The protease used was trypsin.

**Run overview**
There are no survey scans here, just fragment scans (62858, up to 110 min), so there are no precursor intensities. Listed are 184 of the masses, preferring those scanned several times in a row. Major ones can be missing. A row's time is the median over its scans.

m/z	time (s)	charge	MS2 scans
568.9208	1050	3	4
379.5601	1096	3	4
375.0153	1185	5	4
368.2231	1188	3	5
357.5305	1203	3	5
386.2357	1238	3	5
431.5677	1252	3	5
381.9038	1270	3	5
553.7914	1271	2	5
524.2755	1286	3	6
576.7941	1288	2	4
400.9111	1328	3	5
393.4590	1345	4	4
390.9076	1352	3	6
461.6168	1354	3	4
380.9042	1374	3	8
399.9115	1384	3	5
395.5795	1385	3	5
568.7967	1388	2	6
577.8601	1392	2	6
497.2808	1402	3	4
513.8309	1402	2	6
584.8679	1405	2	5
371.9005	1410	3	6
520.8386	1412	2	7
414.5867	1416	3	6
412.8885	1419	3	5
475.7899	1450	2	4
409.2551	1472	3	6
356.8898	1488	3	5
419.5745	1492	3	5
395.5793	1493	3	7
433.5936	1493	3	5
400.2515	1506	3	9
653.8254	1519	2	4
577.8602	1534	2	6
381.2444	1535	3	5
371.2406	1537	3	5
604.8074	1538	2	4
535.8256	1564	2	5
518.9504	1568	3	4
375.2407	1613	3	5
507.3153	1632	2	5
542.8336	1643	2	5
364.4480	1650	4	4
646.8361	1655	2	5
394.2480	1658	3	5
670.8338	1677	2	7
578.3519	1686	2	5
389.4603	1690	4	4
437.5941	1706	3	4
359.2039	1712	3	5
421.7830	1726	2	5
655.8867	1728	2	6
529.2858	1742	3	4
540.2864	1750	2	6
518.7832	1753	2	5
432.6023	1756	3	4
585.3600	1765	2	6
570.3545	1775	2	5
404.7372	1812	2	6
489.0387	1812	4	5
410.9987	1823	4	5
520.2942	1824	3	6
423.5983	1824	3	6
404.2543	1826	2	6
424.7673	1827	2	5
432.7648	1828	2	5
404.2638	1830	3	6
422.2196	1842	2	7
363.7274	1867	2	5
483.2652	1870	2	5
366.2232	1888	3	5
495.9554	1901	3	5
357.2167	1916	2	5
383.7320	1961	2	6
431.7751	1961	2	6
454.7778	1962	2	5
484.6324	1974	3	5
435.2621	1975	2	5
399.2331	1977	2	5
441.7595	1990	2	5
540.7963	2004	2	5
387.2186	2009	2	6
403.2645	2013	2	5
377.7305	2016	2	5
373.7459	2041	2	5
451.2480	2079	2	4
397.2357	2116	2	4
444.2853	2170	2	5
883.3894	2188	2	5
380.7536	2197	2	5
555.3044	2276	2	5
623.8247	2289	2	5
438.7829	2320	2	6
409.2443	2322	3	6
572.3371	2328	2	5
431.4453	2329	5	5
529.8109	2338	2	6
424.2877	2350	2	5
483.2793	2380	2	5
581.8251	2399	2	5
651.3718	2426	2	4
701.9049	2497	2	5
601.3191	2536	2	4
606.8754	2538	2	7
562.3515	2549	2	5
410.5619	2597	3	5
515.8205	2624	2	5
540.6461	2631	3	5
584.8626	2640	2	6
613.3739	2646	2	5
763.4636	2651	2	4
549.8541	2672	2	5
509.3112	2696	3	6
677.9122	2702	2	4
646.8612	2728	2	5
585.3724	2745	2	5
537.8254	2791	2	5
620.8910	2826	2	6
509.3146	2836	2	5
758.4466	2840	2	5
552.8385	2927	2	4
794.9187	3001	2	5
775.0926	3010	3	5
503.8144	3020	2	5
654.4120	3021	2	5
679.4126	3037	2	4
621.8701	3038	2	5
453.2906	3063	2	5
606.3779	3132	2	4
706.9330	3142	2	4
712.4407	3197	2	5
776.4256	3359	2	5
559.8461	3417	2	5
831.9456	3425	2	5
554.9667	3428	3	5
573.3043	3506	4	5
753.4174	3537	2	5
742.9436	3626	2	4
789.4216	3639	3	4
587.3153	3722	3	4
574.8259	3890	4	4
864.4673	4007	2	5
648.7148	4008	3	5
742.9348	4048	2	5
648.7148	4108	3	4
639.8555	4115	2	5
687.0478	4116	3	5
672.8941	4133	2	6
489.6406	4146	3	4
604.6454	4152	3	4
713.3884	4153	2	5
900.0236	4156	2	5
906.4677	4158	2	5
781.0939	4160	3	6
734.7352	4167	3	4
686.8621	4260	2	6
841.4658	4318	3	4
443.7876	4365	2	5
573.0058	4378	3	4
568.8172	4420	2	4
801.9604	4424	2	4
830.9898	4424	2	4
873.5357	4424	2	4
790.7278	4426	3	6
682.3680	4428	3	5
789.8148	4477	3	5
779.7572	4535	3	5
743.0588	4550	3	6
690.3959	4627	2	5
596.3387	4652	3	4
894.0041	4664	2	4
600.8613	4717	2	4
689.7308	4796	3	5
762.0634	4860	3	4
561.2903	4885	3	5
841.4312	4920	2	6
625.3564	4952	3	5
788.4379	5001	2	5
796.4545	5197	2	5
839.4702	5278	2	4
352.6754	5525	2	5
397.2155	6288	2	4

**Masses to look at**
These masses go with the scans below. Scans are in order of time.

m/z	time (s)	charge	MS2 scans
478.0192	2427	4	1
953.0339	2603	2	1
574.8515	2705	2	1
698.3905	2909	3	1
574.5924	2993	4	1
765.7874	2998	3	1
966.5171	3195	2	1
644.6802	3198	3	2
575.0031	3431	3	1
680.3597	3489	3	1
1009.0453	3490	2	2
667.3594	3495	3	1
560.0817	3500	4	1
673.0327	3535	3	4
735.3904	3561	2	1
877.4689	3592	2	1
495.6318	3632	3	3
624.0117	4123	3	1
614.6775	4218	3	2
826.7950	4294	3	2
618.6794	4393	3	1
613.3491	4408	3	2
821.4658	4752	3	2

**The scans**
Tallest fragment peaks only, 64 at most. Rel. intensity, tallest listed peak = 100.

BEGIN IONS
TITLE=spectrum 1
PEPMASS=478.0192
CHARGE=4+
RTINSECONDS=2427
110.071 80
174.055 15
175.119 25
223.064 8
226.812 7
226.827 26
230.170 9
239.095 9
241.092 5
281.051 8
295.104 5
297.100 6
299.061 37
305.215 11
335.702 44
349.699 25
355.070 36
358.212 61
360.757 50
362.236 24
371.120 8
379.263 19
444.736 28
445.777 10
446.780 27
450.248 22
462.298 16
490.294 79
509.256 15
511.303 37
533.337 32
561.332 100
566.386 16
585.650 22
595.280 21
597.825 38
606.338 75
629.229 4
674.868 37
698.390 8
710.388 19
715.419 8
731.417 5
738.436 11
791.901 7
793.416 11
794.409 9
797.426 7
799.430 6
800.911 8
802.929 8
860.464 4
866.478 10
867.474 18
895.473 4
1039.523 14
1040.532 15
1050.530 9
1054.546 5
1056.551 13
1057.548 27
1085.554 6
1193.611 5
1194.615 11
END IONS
Matched peaks: 110.071 -> Imm-H, 175.119 -> y1, 305.215 -> whole tag, 349.699 -> b4^2+, 360.757 -> y3^2+, 362.236 -> b1, 444.736 -> b5^2+, 446.780 -> y5^2+, 450.248 -> y8^3+, 462.298 -> a2, 490.294 -> b2, 509.256 -> b6^2+, 511.303 -> y6^2+, 533.337 -> a3, 561.332 -> b3, 595.280 -> b8^2+, 597.825 -> y7-NH3^2+, 606.338 -> y7^2+, 674.868 -> y8^2+, 698.390 -> b4, 710.388 -> y9^2+
Rank 1: (+304.21)-GQAHW(+3.99)EGDIK(+304.21)R [good]

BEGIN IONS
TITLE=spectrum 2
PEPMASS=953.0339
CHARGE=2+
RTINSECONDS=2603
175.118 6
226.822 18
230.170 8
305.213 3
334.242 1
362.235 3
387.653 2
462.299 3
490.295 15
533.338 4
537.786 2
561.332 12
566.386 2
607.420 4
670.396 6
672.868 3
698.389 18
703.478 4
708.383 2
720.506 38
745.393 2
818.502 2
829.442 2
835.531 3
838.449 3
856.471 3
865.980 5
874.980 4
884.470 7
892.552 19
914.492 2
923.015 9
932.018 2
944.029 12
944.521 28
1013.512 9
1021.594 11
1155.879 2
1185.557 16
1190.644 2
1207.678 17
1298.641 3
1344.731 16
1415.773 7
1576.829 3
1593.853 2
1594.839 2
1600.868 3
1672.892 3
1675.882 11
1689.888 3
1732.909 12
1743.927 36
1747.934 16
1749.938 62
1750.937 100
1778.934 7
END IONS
Compared with scan 1, the neutral mass is about 3.99 Da lighter. The peaks in common include that scan's b1, b2, b3, b4 and y1. Moved by the same mass, divided by the ion's charge: scan 1's y8^2+ to 672.868, y9^2+ to 708.383.
Matched peaks: 175.118 -> y1, 305.213 -> whole tag, 334.242 -> a1, 362.235 -> b1, 462.299 -> a2, 490.295 -> b2, 533.338 -> a3, 561.332 -> b3, 607.420 -> y2, 670.396 -> a4, 672.868 -> y8^2+, 698.389 -> b4, 703.478 -> y3-NH3, 708.383 -> y9^2+, 720.506 -> y3, 818.502 -> y4-NH3, 835.531 -> y4, 856.471 -> a5, 865.980 -> b10^2+, 884.470 -> b5, 892.552 -> y5, 944.029 -> precursor-H2O^2+, 944.521 -> precursor-NH3^2+, 1013.512 -> b6, 1021.594 -> y6, 1185.557 -> b8, 1190.644 -> y7-NH3, 1207.678 -> y7, 1298.641 -> b9, 1344.731 -> y8, 1415.773 -> y9
Rank 1: (+304.21)-GQAHWEGDIK(+304.21)R [firm]

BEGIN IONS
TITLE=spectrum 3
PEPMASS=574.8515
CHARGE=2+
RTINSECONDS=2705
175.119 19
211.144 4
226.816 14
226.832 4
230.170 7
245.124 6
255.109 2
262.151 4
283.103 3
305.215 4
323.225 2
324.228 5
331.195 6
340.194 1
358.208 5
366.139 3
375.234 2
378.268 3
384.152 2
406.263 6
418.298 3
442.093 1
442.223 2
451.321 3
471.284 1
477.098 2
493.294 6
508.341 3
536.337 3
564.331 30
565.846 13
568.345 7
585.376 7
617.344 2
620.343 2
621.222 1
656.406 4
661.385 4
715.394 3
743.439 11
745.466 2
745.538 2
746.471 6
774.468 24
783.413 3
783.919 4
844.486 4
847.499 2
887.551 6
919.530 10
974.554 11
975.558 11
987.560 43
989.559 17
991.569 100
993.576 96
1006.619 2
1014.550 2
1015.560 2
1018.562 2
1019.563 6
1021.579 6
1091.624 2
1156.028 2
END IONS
Matched peaks: 175.119 -> y1, 245.124 -> y2-NH3, 262.151 -> y2, 305.215 -> whole tag, 324.228 -> int(PII), 358.208 -> y3-NH3, 375.234 -> y3, 378.268 -> a1, 406.263 -> b1, 493.294 -> b2, 536.337 -> a3, 564.331 -> b3, 565.846 -> precursor-H2O^2+, 568.345 -> y5-NH3, 585.376 -> y5, 656.406 -> y6, 661.385 -> b4, 743.439 -> y7, 746.471 -> a5, 774.468 -> b5, 887.551 -> b6
Rank 1: (+304.21)-TSAPIISR [firm]

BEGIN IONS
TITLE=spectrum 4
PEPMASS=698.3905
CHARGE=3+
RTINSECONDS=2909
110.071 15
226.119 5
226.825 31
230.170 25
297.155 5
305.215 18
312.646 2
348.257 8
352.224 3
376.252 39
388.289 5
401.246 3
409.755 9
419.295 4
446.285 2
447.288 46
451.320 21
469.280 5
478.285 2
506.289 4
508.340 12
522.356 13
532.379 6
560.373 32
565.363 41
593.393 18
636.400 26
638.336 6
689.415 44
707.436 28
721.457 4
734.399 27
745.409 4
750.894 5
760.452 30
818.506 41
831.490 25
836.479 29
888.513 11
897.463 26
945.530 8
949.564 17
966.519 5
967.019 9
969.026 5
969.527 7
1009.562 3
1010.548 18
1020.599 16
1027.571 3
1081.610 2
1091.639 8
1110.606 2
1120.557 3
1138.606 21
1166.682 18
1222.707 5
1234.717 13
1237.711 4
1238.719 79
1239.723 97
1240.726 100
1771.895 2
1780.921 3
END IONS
Matched peaks: 110.071 -> Imm-H, 297.155 -> int(PQA), 305.215 -> whole tag, 401.246 -> y5-NH3^2+, 409.755 -> y5^2+, 451.320 -> y1, 478.285 -> y6^2+, 506.289 -> b3, 522.356 -> y2, 593.393 -> y3, 638.336 -> b9^2+, 721.457 -> y4, 734.399 -> b5, 750.894 -> b11^2+, 818.506 -> y5, 897.463 -> b6, 1010.548 -> b7, 1110.606 -> a8, 1138.606 -> b8
Rank 1: (+304.21)-SGGVEYIQHPQAAK(+304.21) [firm]
Looks chimeric with: (+304.21)-AAIEAAGGK(+304.21) (2+, m/z 698.42): 447.288 -> b2, 508.340 -> y2, 560.373 -> b3, 565.363 -> y3, 636.400 -> y4, 689.415 -> b4, 707.436 -> y5, 760.452 -> b5, 831.490 -> b6, 836.479 -> y6, 888.513 -> b7, 945.530 -> b8, 949.564 -> y7, 1020.599 -> y8

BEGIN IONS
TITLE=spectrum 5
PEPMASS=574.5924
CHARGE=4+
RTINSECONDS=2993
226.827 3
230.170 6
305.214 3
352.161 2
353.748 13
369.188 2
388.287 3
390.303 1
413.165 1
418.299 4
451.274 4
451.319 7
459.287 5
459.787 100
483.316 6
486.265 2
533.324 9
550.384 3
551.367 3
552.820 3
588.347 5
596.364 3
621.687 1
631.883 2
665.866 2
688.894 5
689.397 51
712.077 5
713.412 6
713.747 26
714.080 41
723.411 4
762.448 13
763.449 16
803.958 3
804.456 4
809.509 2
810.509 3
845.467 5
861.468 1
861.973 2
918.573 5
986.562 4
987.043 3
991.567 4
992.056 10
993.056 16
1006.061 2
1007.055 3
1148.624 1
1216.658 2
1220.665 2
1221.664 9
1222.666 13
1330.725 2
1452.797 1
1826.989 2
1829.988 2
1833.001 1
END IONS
Matched peaks: 305.214 -> whole tag, 353.748 -> y3^2+, 369.188 -> int(PDR), 390.303 -> a1, 413.165 -> int(PEAD), 418.299 -> b1, 451.274 -> y5-NH3^2+, 451.319 -> y1, 459.787 -> y5^2+, 483.316 -> b3^2+, 533.324 -> b2, 550.384 -> y2, 552.820 -> y7^2+, 588.347 -> y10^3+, 596.364 -> b5^2+, 631.883 -> b6^2+, 665.866 -> y9^2+, 689.397 -> b7^2+, 918.573 -> y5, 1216.658 -> y8-NH3, 1330.725 -> y9
Rank 1: (+304.21)-IDK(+304.21)PEADPDRVK(+304.21) [firm]

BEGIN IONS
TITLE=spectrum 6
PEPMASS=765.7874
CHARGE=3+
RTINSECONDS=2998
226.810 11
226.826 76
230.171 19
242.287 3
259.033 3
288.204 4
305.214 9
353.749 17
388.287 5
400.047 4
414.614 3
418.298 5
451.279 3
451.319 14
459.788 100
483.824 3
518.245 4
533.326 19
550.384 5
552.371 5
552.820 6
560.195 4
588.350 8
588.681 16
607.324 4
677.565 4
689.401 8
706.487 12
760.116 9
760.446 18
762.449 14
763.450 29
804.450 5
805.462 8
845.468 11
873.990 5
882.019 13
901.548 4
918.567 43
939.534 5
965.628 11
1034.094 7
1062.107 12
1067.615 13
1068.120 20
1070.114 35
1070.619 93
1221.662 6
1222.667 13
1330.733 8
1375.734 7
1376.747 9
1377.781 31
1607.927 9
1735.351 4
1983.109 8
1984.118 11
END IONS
The same neutral mass as scan 5, in a different charge state and at about the same time. Shared peaks include scan 5's y1, y2, y3^2+, y5, y5^2+, y7^2+, y9 and y10^3+.
Matched peaks: 305.214 -> whole tag, 353.749 -> y3^2+, 418.298 -> b1, 451.279 -> y5-NH3^2+, 451.319 -> y1, 459.788 -> y5^2+, 533.326 -> b2, 550.384 -> y2, 552.820 -> y7^2+, 588.350 -> y10^3+, 588.681 -> y10^3+ 13C, 689.401 -> b7^2+, 706.487 -> y3, 760.116 -> precursor-NH3^3+, 760.446 -> precursor-NH3^3+ 13C, 882.019 -> y10^2+, 901.548 -> y5-NH3, 918.567 -> y5, 939.534 -> y11^2+, 965.628 -> b3, 1330.733 -> y9, 1377.781 -> b7
Rank 1: (+304.21)-IDK(+304.21)PEADPDRVK(+304.21) [firm]

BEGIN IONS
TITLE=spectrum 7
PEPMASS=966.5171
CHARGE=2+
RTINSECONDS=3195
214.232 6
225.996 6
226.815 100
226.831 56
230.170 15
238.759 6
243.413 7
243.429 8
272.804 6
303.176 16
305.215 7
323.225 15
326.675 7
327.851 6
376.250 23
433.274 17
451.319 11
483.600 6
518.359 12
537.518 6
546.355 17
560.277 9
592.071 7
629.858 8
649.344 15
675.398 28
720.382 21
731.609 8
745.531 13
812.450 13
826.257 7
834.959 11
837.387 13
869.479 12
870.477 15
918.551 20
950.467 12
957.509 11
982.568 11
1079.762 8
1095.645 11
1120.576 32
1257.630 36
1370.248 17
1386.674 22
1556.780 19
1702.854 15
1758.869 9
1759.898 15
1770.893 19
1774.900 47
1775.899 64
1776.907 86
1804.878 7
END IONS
Matched peaks: 303.176 -> y2, 305.215 -> whole tag, 376.250 -> b1, 433.274 -> b2, 518.359 -> a3, 546.355 -> b3, 560.277 -> y4, 629.858 -> b9^2+, 675.398 -> b4, 812.450 -> b5, 837.387 -> y6, 869.479 -> b6, 950.467 -> y7, 957.509 -> precursor-H2O^2+, 982.568 -> b7, 1095.645 -> b8, 1120.576 -> y9, 1257.630 -> y10, 1386.674 -> y11, 1556.780 -> y13
Rank 1: (+304.21)-AGIEHGLLYNQEQR [firm]

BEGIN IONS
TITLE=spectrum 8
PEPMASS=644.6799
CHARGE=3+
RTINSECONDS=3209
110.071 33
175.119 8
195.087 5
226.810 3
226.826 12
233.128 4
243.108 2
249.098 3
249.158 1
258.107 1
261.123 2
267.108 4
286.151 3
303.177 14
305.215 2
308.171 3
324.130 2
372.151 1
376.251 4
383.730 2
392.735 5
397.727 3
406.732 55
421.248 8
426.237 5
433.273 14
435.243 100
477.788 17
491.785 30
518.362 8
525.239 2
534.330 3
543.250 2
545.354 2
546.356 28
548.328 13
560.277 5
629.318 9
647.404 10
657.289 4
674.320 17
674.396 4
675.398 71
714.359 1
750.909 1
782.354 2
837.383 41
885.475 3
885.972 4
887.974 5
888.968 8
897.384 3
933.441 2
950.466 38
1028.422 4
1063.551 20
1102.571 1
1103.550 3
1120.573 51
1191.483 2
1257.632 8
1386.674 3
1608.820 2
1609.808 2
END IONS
Same neutral mass as scan 7, in a different charge state and at about the same time. The peaks in common include scan 7's b4, y2, y4, y6, y7, y9, y10 and y11.
Matched peaks: 110.071 -> Imm-H, 175.119 -> y1, 195.087 -> int(HG), 243.108 -> int(NQ), 249.098 -> int(EH-H2O), 258.107 -> int(QE), 267.108 -> int(EH), 286.151 -> y2-NH3, 303.177 -> y2, 305.215 -> whole tag, 308.171 -> int(HGL), 324.130 -> int(EHG), 372.151 -> int(NQE), 376.251 -> b1, 397.727 -> b5-H2O^2+, 406.732 -> b5^2+, 426.237 -> b6-H2O^2+, 433.273 -> b2, 435.243 -> b6^2+, 491.785 -> b7^2+, 518.362 -> a3, 543.250 -> y4-NH3, 546.356 -> b3, 548.328 -> b8^2+, 560.277 -> y4, 629.318 -> y10^2+, 647.404 -> a4, 657.289 -> y5-NH3, 674.320 -> y5, 675.398 -> b4, 750.909 -> b11^2+, 837.383 -> y6, 933.441 -> y7-NH3, 950.466 -> y7, 1063.551 -> y8, 1102.571 -> y9-H2O, 1103.550 -> y9-NH3, 1120.573 -> y9, 1257.632 -> y10, 1386.674 -> y11
Rank 1: (+304.21)-AGIEHGLLYNQEQR [firm]

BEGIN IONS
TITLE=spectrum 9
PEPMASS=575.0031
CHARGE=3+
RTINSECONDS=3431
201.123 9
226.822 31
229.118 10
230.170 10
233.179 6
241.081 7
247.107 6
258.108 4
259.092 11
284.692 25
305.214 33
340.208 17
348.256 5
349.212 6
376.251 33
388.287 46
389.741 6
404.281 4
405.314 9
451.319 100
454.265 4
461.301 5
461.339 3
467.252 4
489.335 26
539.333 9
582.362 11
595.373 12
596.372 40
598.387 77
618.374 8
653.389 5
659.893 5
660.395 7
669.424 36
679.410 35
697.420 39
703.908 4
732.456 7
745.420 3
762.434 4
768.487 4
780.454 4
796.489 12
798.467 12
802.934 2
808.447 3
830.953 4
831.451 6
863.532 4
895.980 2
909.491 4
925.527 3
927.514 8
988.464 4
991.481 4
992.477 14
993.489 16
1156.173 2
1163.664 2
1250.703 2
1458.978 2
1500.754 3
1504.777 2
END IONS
Matched peaks: 201.123 -> int(TV), 229.118 -> int(VE), 241.081 -> int(EE-H2O), 259.092 -> int(EE), 305.214 -> whole tag, 340.208 -> b3-H2O^2+, 349.212 -> b3^2+, 389.741 -> b4-H2O^2+, 405.314 -> a1, 451.319 -> y1, 454.265 -> b5-H2O^2+, 596.372 -> b2, 598.387 -> y2, 669.424 -> y3, 679.410 -> b3-H2O, 697.420 -> b3, 780.454 -> y4-H2O, 796.489 -> b4, 798.467 -> y4, 909.491 -> y5-H2O, 925.527 -> b5, 927.514 -> y5
Rank 1: K(+304.21)YTVEEAFK(+304.21) [good]

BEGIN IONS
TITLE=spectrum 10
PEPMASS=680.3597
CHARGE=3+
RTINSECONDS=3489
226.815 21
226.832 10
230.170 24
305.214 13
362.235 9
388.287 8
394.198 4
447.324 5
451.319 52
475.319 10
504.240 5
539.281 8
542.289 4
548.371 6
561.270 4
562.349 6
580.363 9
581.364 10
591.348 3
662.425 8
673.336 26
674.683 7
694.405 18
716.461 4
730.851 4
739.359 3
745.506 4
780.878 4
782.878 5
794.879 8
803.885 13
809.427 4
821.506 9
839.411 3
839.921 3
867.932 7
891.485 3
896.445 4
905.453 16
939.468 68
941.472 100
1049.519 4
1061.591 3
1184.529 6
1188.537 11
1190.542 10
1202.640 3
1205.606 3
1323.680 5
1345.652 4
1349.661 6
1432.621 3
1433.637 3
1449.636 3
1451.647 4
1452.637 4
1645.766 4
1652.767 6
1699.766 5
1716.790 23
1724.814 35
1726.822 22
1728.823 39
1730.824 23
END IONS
Matched peaks: 305.214 -> whole tag, 362.235 -> b1, 447.324 -> a2, 451.319 -> y1, 475.319 -> b2, 562.349 -> b3, 580.363 -> y2, 674.683 -> precursor-NH3^3+, 694.405 -> y3, 730.851 -> y11-NH3^2+, 739.359 -> y11^2+, 782.878 -> y12^2+, 891.485 -> b7, 1049.519 -> y6, 1061.591 -> b9, 1205.606 -> y8, 1349.661 -> y10
Rank 1: (+304.21)-GLSQGSGVAFDNEK(+304.21) with a sodium ion in place of a proton (+21.982 Da) (unlocalised) [good]

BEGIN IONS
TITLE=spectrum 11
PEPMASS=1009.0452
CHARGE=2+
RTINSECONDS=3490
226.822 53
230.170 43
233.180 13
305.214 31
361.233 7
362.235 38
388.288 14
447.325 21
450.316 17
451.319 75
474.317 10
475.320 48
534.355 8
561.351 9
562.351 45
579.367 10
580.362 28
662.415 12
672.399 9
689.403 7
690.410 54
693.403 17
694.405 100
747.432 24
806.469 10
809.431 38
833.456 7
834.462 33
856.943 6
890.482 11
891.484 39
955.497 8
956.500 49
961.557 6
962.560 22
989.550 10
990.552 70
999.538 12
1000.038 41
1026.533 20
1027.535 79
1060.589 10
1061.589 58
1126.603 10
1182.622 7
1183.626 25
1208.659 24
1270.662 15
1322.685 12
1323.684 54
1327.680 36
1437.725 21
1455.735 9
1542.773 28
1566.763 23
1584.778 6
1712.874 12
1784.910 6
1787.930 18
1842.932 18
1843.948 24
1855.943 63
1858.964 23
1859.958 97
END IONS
Relative to scan 10, the neutral mass is about 21.98 Da lighter. Shared peaks include that scan's b1, b2, b3, b7, b9, y1, y2 and y3. Shifted by that mass: that scan's y6 to 1027.535, y8 to 1183.626, y10 to 1327.680.
Matched peaks: 305.214 -> whole tag, 362.235 -> b1, 447.325 -> a2, 451.319 -> y1, 475.320 -> b2, 534.355 -> a3, 562.351 -> b3, 580.362 -> y2, 662.415 -> a4, 672.399 -> b4-H2O, 690.410 -> b4, 694.405 -> y3, 747.432 -> b5, 806.469 -> a6, 809.431 -> y4, 834.462 -> b6, 891.484 -> b7, 956.500 -> y5, 962.560 -> a8, 990.552 -> b8, 1000.038 -> precursor-H2O^2+, 1027.535 -> y6, 1061.589 -> b9, 1126.603 -> y7, 1183.626 -> y8, 1208.659 -> b10, 1270.662 -> y9, 1323.684 -> b11, 1327.680 -> y10, 1437.725 -> b12, 1455.735 -> y11, 1542.773 -> y12, 1566.763 -> b13
Rank 1: (+304.21)-GLSQGSGVAFDNEK(+304.21) [firm]

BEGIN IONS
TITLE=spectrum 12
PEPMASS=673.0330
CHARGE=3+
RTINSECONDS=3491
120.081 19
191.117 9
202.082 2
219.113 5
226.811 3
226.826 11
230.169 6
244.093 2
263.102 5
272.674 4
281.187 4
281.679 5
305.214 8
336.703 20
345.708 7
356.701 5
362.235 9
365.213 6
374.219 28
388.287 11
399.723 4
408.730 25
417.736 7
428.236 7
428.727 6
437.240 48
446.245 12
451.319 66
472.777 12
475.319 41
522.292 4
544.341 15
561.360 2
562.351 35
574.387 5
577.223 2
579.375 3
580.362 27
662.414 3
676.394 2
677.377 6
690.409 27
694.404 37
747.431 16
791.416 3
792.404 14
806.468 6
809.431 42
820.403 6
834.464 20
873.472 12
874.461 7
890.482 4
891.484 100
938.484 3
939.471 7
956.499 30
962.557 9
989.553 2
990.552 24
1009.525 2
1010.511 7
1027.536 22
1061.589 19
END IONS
The same neutral mass as scan 11, in a different charge state and at about the same time. Recurring here: that scan's b8, b9, y1, y2, y3, y4, y5 and y6.
Matched peaks: 120.081 -> Imm-F, 191.117 -> int(AF-CO), 202.082 -> int(GSG), 219.113 -> int(AF), 244.093 -> int(NE), 263.102 -> int(FD), 281.679 -> y2-H2O^2+, 305.214 -> whole tag, 362.235 -> b1, 451.319 -> y1, 475.319 -> b2, 544.341 -> b3-H2O, 562.351 -> b3, 580.362 -> y2, 662.414 -> a4, 676.394 -> y3-H2O, 677.377 -> y3-NH3, 690.409 -> b4, 694.404 -> y3, 747.431 -> b5, 791.416 -> y4-H2O, 792.404 -> y4-NH3, 806.468 -> a6, 809.431 -> y4, 834.464 -> b6, 873.472 -> b7-H2O, 874.461 -> b7-NH3, 891.484 -> b7, 938.484 -> y5-H2O, 939.471 -> y5-NH3, 956.499 -> y5, 962.557 -> a8, 990.552 -> b8, 1009.525 -> y6-H2O, 1010.511 -> y6-NH3, 1027.536 -> y6, 1061.589 -> b9
Rank 1: (+304.21)-GLSQGSGVAFDNEK(+304.21) [firm]

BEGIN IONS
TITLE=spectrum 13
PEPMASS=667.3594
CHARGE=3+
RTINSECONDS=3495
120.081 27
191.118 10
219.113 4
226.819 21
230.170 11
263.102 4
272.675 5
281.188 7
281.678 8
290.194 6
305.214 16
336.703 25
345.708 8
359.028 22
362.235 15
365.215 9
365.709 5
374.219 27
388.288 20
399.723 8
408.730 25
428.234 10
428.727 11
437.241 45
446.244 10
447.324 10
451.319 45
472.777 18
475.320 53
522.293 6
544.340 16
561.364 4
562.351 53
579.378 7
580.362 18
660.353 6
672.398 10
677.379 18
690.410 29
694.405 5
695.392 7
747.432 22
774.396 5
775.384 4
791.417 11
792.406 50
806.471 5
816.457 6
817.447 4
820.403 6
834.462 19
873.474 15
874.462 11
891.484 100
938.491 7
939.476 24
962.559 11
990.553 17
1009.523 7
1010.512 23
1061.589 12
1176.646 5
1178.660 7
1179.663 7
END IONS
Compared with scan 11, this peptide measures about 17.02 Da lighter. Shared peaks include scan 11's b4, b5, b6, b7, b8, b9, y1 and y2. Shifted by that mass: scan 11's y3 to 677.379, y4 to 792.406, y5 to 939.476, y6 to 1010.512.
Matched peaks: 120.081 -> Imm-F, 191.118 -> int(AF-CO), 219.113 -> int(AF), 263.102 -> int(FD), 281.678 -> y2-H2O^2+, 305.214 -> whole tag, 362.235 -> b1, 447.324 -> a2, 451.319 -> y1, 475.320 -> b2, 544.340 -> b3-H2O, 562.351 -> b3, 580.362 -> y2, 660.353 -> y3-NH3, 672.398 -> b4-H2O, 677.379 -> y3, 690.410 -> b4, 747.432 -> b5, 774.396 -> y4-H2O, 775.384 -> y4-NH3, 792.406 -> y4, 806.471 -> a6, 816.457 -> b6-H2O, 834.462 -> b6, 873.474 -> b7-H2O, 874.462 -> b7-NH3, 891.484 -> b7, 939.476 -> y5, 962.559 -> a8, 990.553 -> b8, 1010.512 -> y6, 1061.589 -> b9
Rank 1: (+304.21)-GLSQGSGVAFDN(-17.03)EK(+304.21) [fair]

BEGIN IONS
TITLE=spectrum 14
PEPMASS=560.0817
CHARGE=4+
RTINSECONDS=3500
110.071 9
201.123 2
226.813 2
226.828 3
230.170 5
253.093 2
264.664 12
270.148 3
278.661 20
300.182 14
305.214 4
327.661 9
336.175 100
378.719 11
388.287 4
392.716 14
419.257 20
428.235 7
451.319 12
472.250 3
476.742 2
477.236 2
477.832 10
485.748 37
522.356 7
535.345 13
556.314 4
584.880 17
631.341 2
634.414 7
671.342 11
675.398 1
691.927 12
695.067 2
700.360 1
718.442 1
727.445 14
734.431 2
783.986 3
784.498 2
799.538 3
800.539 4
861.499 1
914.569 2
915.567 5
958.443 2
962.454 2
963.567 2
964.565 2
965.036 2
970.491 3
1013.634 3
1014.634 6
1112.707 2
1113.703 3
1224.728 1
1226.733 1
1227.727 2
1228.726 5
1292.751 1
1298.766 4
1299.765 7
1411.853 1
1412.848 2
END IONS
Matched peaks: 110.071 -> Imm-H, 253.093 -> int(HD), 270.148 -> b2-NH3^2+, 278.661 -> b2^2+, 305.214 -> whole tag, 327.661 -> b3-NH3^2+, 336.175 -> b3^2+, 392.716 -> b4^2+, 419.257 -> b1, 428.235 -> b5^2+, 451.319 -> y1, 476.742 -> b6-H2O^2+, 477.236 -> b6-NH3^2+, 477.832 -> y3^2+, 485.748 -> b6^2+, 522.356 -> y2, 535.345 -> y4^2+, 556.314 -> b2, 584.880 -> y5^2+, 634.414 -> y6^2+, 671.342 -> b3, 691.927 -> y7^2+, 718.442 -> y8-H2O^2+, 727.445 -> y8^2+, 783.986 -> y9^2+, 970.491 -> b6
Rank 1: (+304.21)-NHDIADVVDK(+304.21)AK(+304.21) [firm]

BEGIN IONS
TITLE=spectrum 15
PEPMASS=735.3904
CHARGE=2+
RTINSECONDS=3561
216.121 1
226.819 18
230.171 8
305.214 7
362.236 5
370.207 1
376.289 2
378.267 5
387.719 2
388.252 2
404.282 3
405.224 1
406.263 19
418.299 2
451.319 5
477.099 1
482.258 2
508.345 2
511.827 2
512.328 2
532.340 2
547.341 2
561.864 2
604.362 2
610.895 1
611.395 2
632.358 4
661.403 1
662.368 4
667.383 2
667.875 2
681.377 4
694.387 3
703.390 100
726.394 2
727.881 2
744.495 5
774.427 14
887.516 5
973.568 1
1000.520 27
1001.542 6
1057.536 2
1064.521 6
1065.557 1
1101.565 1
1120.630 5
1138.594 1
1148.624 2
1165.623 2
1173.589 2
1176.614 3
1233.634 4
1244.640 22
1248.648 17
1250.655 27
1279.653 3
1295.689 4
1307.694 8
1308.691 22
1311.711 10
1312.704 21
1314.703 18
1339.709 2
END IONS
Matched peaks: 305.214 -> whole tag, 370.207 -> int(AALN), 378.267 -> a1, 405.224 -> y3-CH4SO, 406.263 -> b1, 482.258 -> int(PEAAL), 604.362 -> a3, 632.358 -> b3, 703.390 -> b4, 726.394 -> precursor-H2O^2+, 774.427 -> b5, 887.516 -> b6, 973.568 -> a7, 1000.520 -> y9-CH4SO, 1001.542 -> b7, 1064.521 -> y9, 1120.630 -> a8, 1148.624 -> b8
Rank 1: (+304.21)-TPEAALNFM(+15.99)R [firm]

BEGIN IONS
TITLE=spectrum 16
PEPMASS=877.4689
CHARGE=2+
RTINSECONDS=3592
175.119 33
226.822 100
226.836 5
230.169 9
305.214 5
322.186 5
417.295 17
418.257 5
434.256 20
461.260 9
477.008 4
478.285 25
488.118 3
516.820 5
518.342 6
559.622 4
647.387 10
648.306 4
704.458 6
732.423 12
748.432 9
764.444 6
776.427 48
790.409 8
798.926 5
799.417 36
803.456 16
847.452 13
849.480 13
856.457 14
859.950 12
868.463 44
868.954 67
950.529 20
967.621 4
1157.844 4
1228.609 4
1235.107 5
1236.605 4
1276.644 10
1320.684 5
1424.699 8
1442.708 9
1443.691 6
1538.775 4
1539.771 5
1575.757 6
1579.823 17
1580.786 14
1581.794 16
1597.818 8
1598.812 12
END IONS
Matched peaks: 175.119 -> y1, 305.214 -> whole tag, 434.256 -> b1, 461.260 -> y3-NH3, 478.285 -> y3, 732.423 -> b4, 790.409 -> b11^2+, 803.456 -> b5, 868.463 -> precursor-H2O^2+, 868.954 -> precursor-NH3^2+, 950.529 -> b6, 1276.644 -> b9, 1320.684 -> y11, 1579.823 -> b11
Rank 1: (+304.21)-EQGIAFPNDFRR [firm]

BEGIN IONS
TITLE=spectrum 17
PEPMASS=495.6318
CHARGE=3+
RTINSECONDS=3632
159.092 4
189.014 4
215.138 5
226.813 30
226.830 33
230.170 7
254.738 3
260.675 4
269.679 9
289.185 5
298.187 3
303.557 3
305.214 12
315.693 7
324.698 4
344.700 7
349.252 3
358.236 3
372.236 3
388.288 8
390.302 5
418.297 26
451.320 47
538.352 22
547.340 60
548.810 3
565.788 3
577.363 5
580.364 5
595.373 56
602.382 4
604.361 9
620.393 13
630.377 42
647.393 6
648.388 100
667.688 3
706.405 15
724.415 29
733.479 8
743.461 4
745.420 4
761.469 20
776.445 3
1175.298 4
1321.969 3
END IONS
Matched peaks: 215.138 -> int(TI), 260.675 -> y2-H2O^2+, 269.679 -> y2^2+, 289.185 -> y3-H2O^2+, 298.187 -> y3^2+, 305.214 -> whole tag, 390.302 -> a1, 418.297 -> b1, 451.320 -> y1, 538.352 -> y2, 547.340 -> b2, 577.363 -> y3-H2O, 595.373 -> y3, 620.393 -> a3, 630.377 -> b3-H2O, 648.388 -> b3, 706.405 -> y4-H2O, 724.415 -> y4, 733.479 -> a4, 743.461 -> b4-H2O, 761.469 -> b4
Rank 1: (+304.21)-LETIEGSK(+304.21) [firm]

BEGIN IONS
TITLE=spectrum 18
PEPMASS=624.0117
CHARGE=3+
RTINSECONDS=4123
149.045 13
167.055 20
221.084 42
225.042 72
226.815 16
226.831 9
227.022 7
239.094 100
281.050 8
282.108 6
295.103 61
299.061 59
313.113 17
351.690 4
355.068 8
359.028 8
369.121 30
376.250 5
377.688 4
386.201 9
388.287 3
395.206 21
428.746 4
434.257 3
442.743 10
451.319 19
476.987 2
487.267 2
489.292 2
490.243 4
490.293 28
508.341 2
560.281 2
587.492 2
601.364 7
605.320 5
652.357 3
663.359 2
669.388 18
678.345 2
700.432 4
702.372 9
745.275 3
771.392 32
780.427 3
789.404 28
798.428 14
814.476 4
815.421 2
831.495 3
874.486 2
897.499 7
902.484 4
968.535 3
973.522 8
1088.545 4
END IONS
Matched peaks: 376.250 -> b1, 451.319 -> y1, 490.293 -> b2, 652.357 -> y2-NH3, 669.388 -> y2, 702.372 -> b4, 771.392 -> b5-H2O, 789.404 -> b5, 798.428 -> y3, 897.499 -> y4, 902.484 -> b6, 968.535 -> y5, 973.522 -> b7
Rank 1: (+304.21)-ANPDSLAVEW(+31.99)K(+304.21) [good]

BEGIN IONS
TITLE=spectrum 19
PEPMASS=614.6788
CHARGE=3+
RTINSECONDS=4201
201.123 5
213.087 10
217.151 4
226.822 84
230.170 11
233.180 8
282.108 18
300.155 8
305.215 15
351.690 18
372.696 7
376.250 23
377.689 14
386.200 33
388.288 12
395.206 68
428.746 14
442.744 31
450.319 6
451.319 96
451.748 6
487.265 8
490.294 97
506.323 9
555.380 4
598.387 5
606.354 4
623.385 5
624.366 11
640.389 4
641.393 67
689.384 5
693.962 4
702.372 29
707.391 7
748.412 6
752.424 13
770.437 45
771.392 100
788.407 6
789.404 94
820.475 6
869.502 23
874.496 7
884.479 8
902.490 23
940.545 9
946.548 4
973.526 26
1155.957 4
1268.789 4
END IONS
Relative to scan 18, this peptide measures about 28.00 Da lighter. Shared peaks include that scan's b1, b2, b4, b5, b6, b7 and y1. Shifted by that mass: scan 18's y2 to 641.393, y3 to 770.437, y4 to 869.502, y5 to 940.545.
Matched peaks: 201.123 -> int(SL), 213.087 -> int(PD), 300.155 -> int(AVE), 305.215 -> whole tag, 376.250 -> b1, 451.319 -> y1, 490.294 -> b2, 623.385 -> y2-H2O, 624.366 -> y2-NH3, 641.393 -> y2, 702.372 -> b4, 752.424 -> y3-H2O, 770.437 -> y3, 771.392 -> b5-H2O, 789.404 -> b5, 869.502 -> y4, 874.496 -> a6, 884.479 -> b6-H2O, 902.490 -> b6, 940.545 -> y5, 973.526 -> b7
Rank 1: (+304.21)-ANPDSLAVEW(+3.99)K(+304.21) [good]

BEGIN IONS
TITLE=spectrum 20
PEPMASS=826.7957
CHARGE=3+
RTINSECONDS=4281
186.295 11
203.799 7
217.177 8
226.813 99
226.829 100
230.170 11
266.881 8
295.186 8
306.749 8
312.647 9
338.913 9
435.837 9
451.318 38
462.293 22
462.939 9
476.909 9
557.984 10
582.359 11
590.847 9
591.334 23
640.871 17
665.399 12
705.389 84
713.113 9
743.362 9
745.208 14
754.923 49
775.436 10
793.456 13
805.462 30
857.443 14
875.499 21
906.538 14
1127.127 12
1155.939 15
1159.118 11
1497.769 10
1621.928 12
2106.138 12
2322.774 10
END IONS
Matched peaks: 451.318 -> y1, 462.293 -> b3^2+, 582.359 -> y2, 591.334 -> b5^2+, 640.871 -> b6^2+, 665.399 -> y3-CH4SO, 705.389 -> b7^2+, 754.923 -> b8^2+, 793.456 -> y4-CH4SO, 805.462 -> precursor-CH4SO^3+, 875.499 -> b10^2+, 906.538 -> y5-CH4SO, 1621.928 -> b9
Rank 1: (+304.21)-K(+304.21)ADEEVEVLQM(+15.99)MK(+304.21) [good]

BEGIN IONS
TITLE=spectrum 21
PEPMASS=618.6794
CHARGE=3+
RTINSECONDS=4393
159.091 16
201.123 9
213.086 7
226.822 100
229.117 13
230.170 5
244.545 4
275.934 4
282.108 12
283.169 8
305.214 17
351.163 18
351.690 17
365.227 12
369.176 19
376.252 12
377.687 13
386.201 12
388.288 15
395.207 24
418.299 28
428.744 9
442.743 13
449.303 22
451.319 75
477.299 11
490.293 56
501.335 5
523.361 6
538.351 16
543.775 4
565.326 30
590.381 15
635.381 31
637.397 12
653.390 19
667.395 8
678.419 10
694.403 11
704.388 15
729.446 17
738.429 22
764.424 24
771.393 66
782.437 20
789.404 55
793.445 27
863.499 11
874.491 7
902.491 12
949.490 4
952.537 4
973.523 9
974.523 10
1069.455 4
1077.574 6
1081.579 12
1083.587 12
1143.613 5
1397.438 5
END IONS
Compared with scan 19, the neutral mass is about 12.00 Da heavier. Shared peaks include that scan's b1, b2, b5, b6, b7 and y1. Shifted by that mass: scan 19's y2 to 653.390, y3 to 782.437, y5 to 952.537.
Matched peaks: 159.091 -> Imm-W, 305.214 -> whole tag, 376.252 -> b1, 451.319 -> y1, 490.293 -> b2, 635.381 -> y2-H2O, 653.390 -> y2, 764.424 -> y3-H2O, 771.393 -> b5-H2O, 782.437 -> y3, 789.404 -> b5, 863.499 -> y4-H2O, 874.491 -> a6, 902.491 -> b6, 952.537 -> y5, 973.523 -> b7, 974.523 -> b7 13C
Rank 1: (+304.21)-ANPDSLAVEW(+15.99)K(+304.21) [fair]

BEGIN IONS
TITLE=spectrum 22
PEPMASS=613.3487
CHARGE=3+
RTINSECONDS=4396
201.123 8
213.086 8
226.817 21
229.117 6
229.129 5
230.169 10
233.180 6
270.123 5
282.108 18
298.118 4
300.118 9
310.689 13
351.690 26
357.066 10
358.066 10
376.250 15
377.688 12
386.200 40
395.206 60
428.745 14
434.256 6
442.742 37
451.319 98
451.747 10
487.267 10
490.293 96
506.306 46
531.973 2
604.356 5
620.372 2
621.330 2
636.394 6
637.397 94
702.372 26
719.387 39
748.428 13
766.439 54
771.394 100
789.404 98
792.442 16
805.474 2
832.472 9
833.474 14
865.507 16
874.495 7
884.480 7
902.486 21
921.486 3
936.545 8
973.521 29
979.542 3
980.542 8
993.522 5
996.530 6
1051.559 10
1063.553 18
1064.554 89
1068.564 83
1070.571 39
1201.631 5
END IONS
Compared with scan 19, the neutral mass is about 3.99 Da lighter. Shared peaks include scan 19's b1, b2, b4, b5, b6, b7 and y1. Moved by the same mass: that scan's y2 to 637.397, y3 to 766.439, y4 to 865.507, y5 to 936.545.
Matched peaks: 201.123 -> int(SL), 213.086 -> int(PD), 229.117 -> int(VE), 282.108 -> int(PDS-H2O), 300.118 -> int(PDS), 310.689 -> y2-NH3^2+, 376.250 -> b1, 451.319 -> y1, 490.293 -> b2, 620.372 -> y2-NH3, 637.397 -> y2, 702.372 -> b4, 748.428 -> y3-H2O, 766.439 -> y3, 771.394 -> b5-H2O, 789.404 -> b5, 865.507 -> y4, 874.495 -> a6, 884.480 -> b6-H2O, 902.486 -> b6, 936.545 -> y5, 973.521 -> b7, 1201.631 -> b9
Rank 1: (+304.21)-ANPDSLAVEWK(+304.21) [firm]
Looks chimeric with: (+304.21)-EGLDIFAR (2+, m/z 612.85): 506.306 -> y4, 621.330 -> y5, 719.387 -> b4, 832.472 -> b5, 979.542 -> b6

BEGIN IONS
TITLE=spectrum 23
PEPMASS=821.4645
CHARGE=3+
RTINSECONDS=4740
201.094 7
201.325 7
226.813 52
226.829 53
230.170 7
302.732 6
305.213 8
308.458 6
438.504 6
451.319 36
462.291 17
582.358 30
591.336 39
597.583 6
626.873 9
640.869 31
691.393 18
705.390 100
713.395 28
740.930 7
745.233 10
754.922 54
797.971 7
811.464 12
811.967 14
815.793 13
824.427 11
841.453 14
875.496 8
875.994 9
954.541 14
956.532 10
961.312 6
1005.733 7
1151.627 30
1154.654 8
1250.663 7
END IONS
Relative to scan 20, the neutral mass is about 15.99 Da lighter. Recurring here: scan 20's b3^2+, b5^2+, b6^2+, b7^2+, b8^2+, b10^2+, y1 and y2.
Matched peaks: 305.213 -> whole tag, 451.319 -> y1, 462.291 -> b3^2+, 582.358 -> y2, 591.336 -> b5^2+, 640.869 -> b6^2+, 705.390 -> b7^2+, 713.395 -> y3, 754.922 -> b8^2+, 811.464 -> b9^2+, 811.967 -> b9^2+ 13C, 815.793 -> precursor-NH3^3+, 824.427 -> y4-NH3, 841.453 -> y4, 875.496 -> b10^2+, 875.994 -> b10^2+ 13C, 954.541 -> y5
Rank 1: (+304.21)-K(+304.21)ADEEVEVLQMMK(+304.21) [firm]

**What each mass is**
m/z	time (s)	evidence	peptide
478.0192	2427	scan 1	(+304.21)-GQAHW(+3.99)EGDIK(+304.21)R
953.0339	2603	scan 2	(+304.21)-GQAHWEGDIK(+304.21)R
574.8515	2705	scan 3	(+304.21)-TSAPIISR
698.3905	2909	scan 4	(+304.21)-SGGVEYIQHPQAAK(+304.21)
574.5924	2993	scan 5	(+304.21)-IDK(+304.21)PEADPDRVK(+304.21)
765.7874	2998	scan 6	(+304.21)-IDK(+304.21)PEADPDRVK(+304.21)
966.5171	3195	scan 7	(+304.21)-AGIEHGLLYNQEQR
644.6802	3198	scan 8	(+304.21)-AGIEHGLLYNQEQR
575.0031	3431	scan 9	K(+304.21)YTVEEAFK(+304.21)
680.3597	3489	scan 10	(+304.21)-GLSQGSGVAFDNEK(+304.21), carrying a sodium ion in place of a proton (+21.982 Da) at an undetermined site
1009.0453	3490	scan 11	(+304.21)-GLSQGSGVAFDNEK(+304.21)
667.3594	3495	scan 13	(+304.21)-GLSQGSGVAFDN(-17.03)EK(+304.21) (uncertain)
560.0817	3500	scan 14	(+304.21)-NHDIADVVDK(+304.21)AK(+304.21)
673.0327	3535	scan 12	(+304.21)-GLSQGSGVAFDNEK(+304.21)
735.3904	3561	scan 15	(+304.21)-TPEAALNFM(+15.99)R
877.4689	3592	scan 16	(+304.21)-EQGIAFPNDFRR
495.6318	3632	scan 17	(+304.21)-LETIEGSK(+304.21)
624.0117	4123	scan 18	(+304.21)-ANPDSLAVEW(+31.99)K(+304.21)
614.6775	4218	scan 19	(+304.21)-ANPDSLAVEW(+3.99)K(+304.21)
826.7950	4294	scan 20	(+304.21)-K(+304.21)ADEEVEVLQM(+15.99)MK(+304.21)
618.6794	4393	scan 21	(+304.21)-ANPDSLAVEW(+15.99)K(+304.21) (uncertain)
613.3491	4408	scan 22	(+304.21)-ANPDSLAVEWK(+304.21)
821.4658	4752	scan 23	(+304.21)-K(+304.21)ADEEVEVLQMMK(+304.21)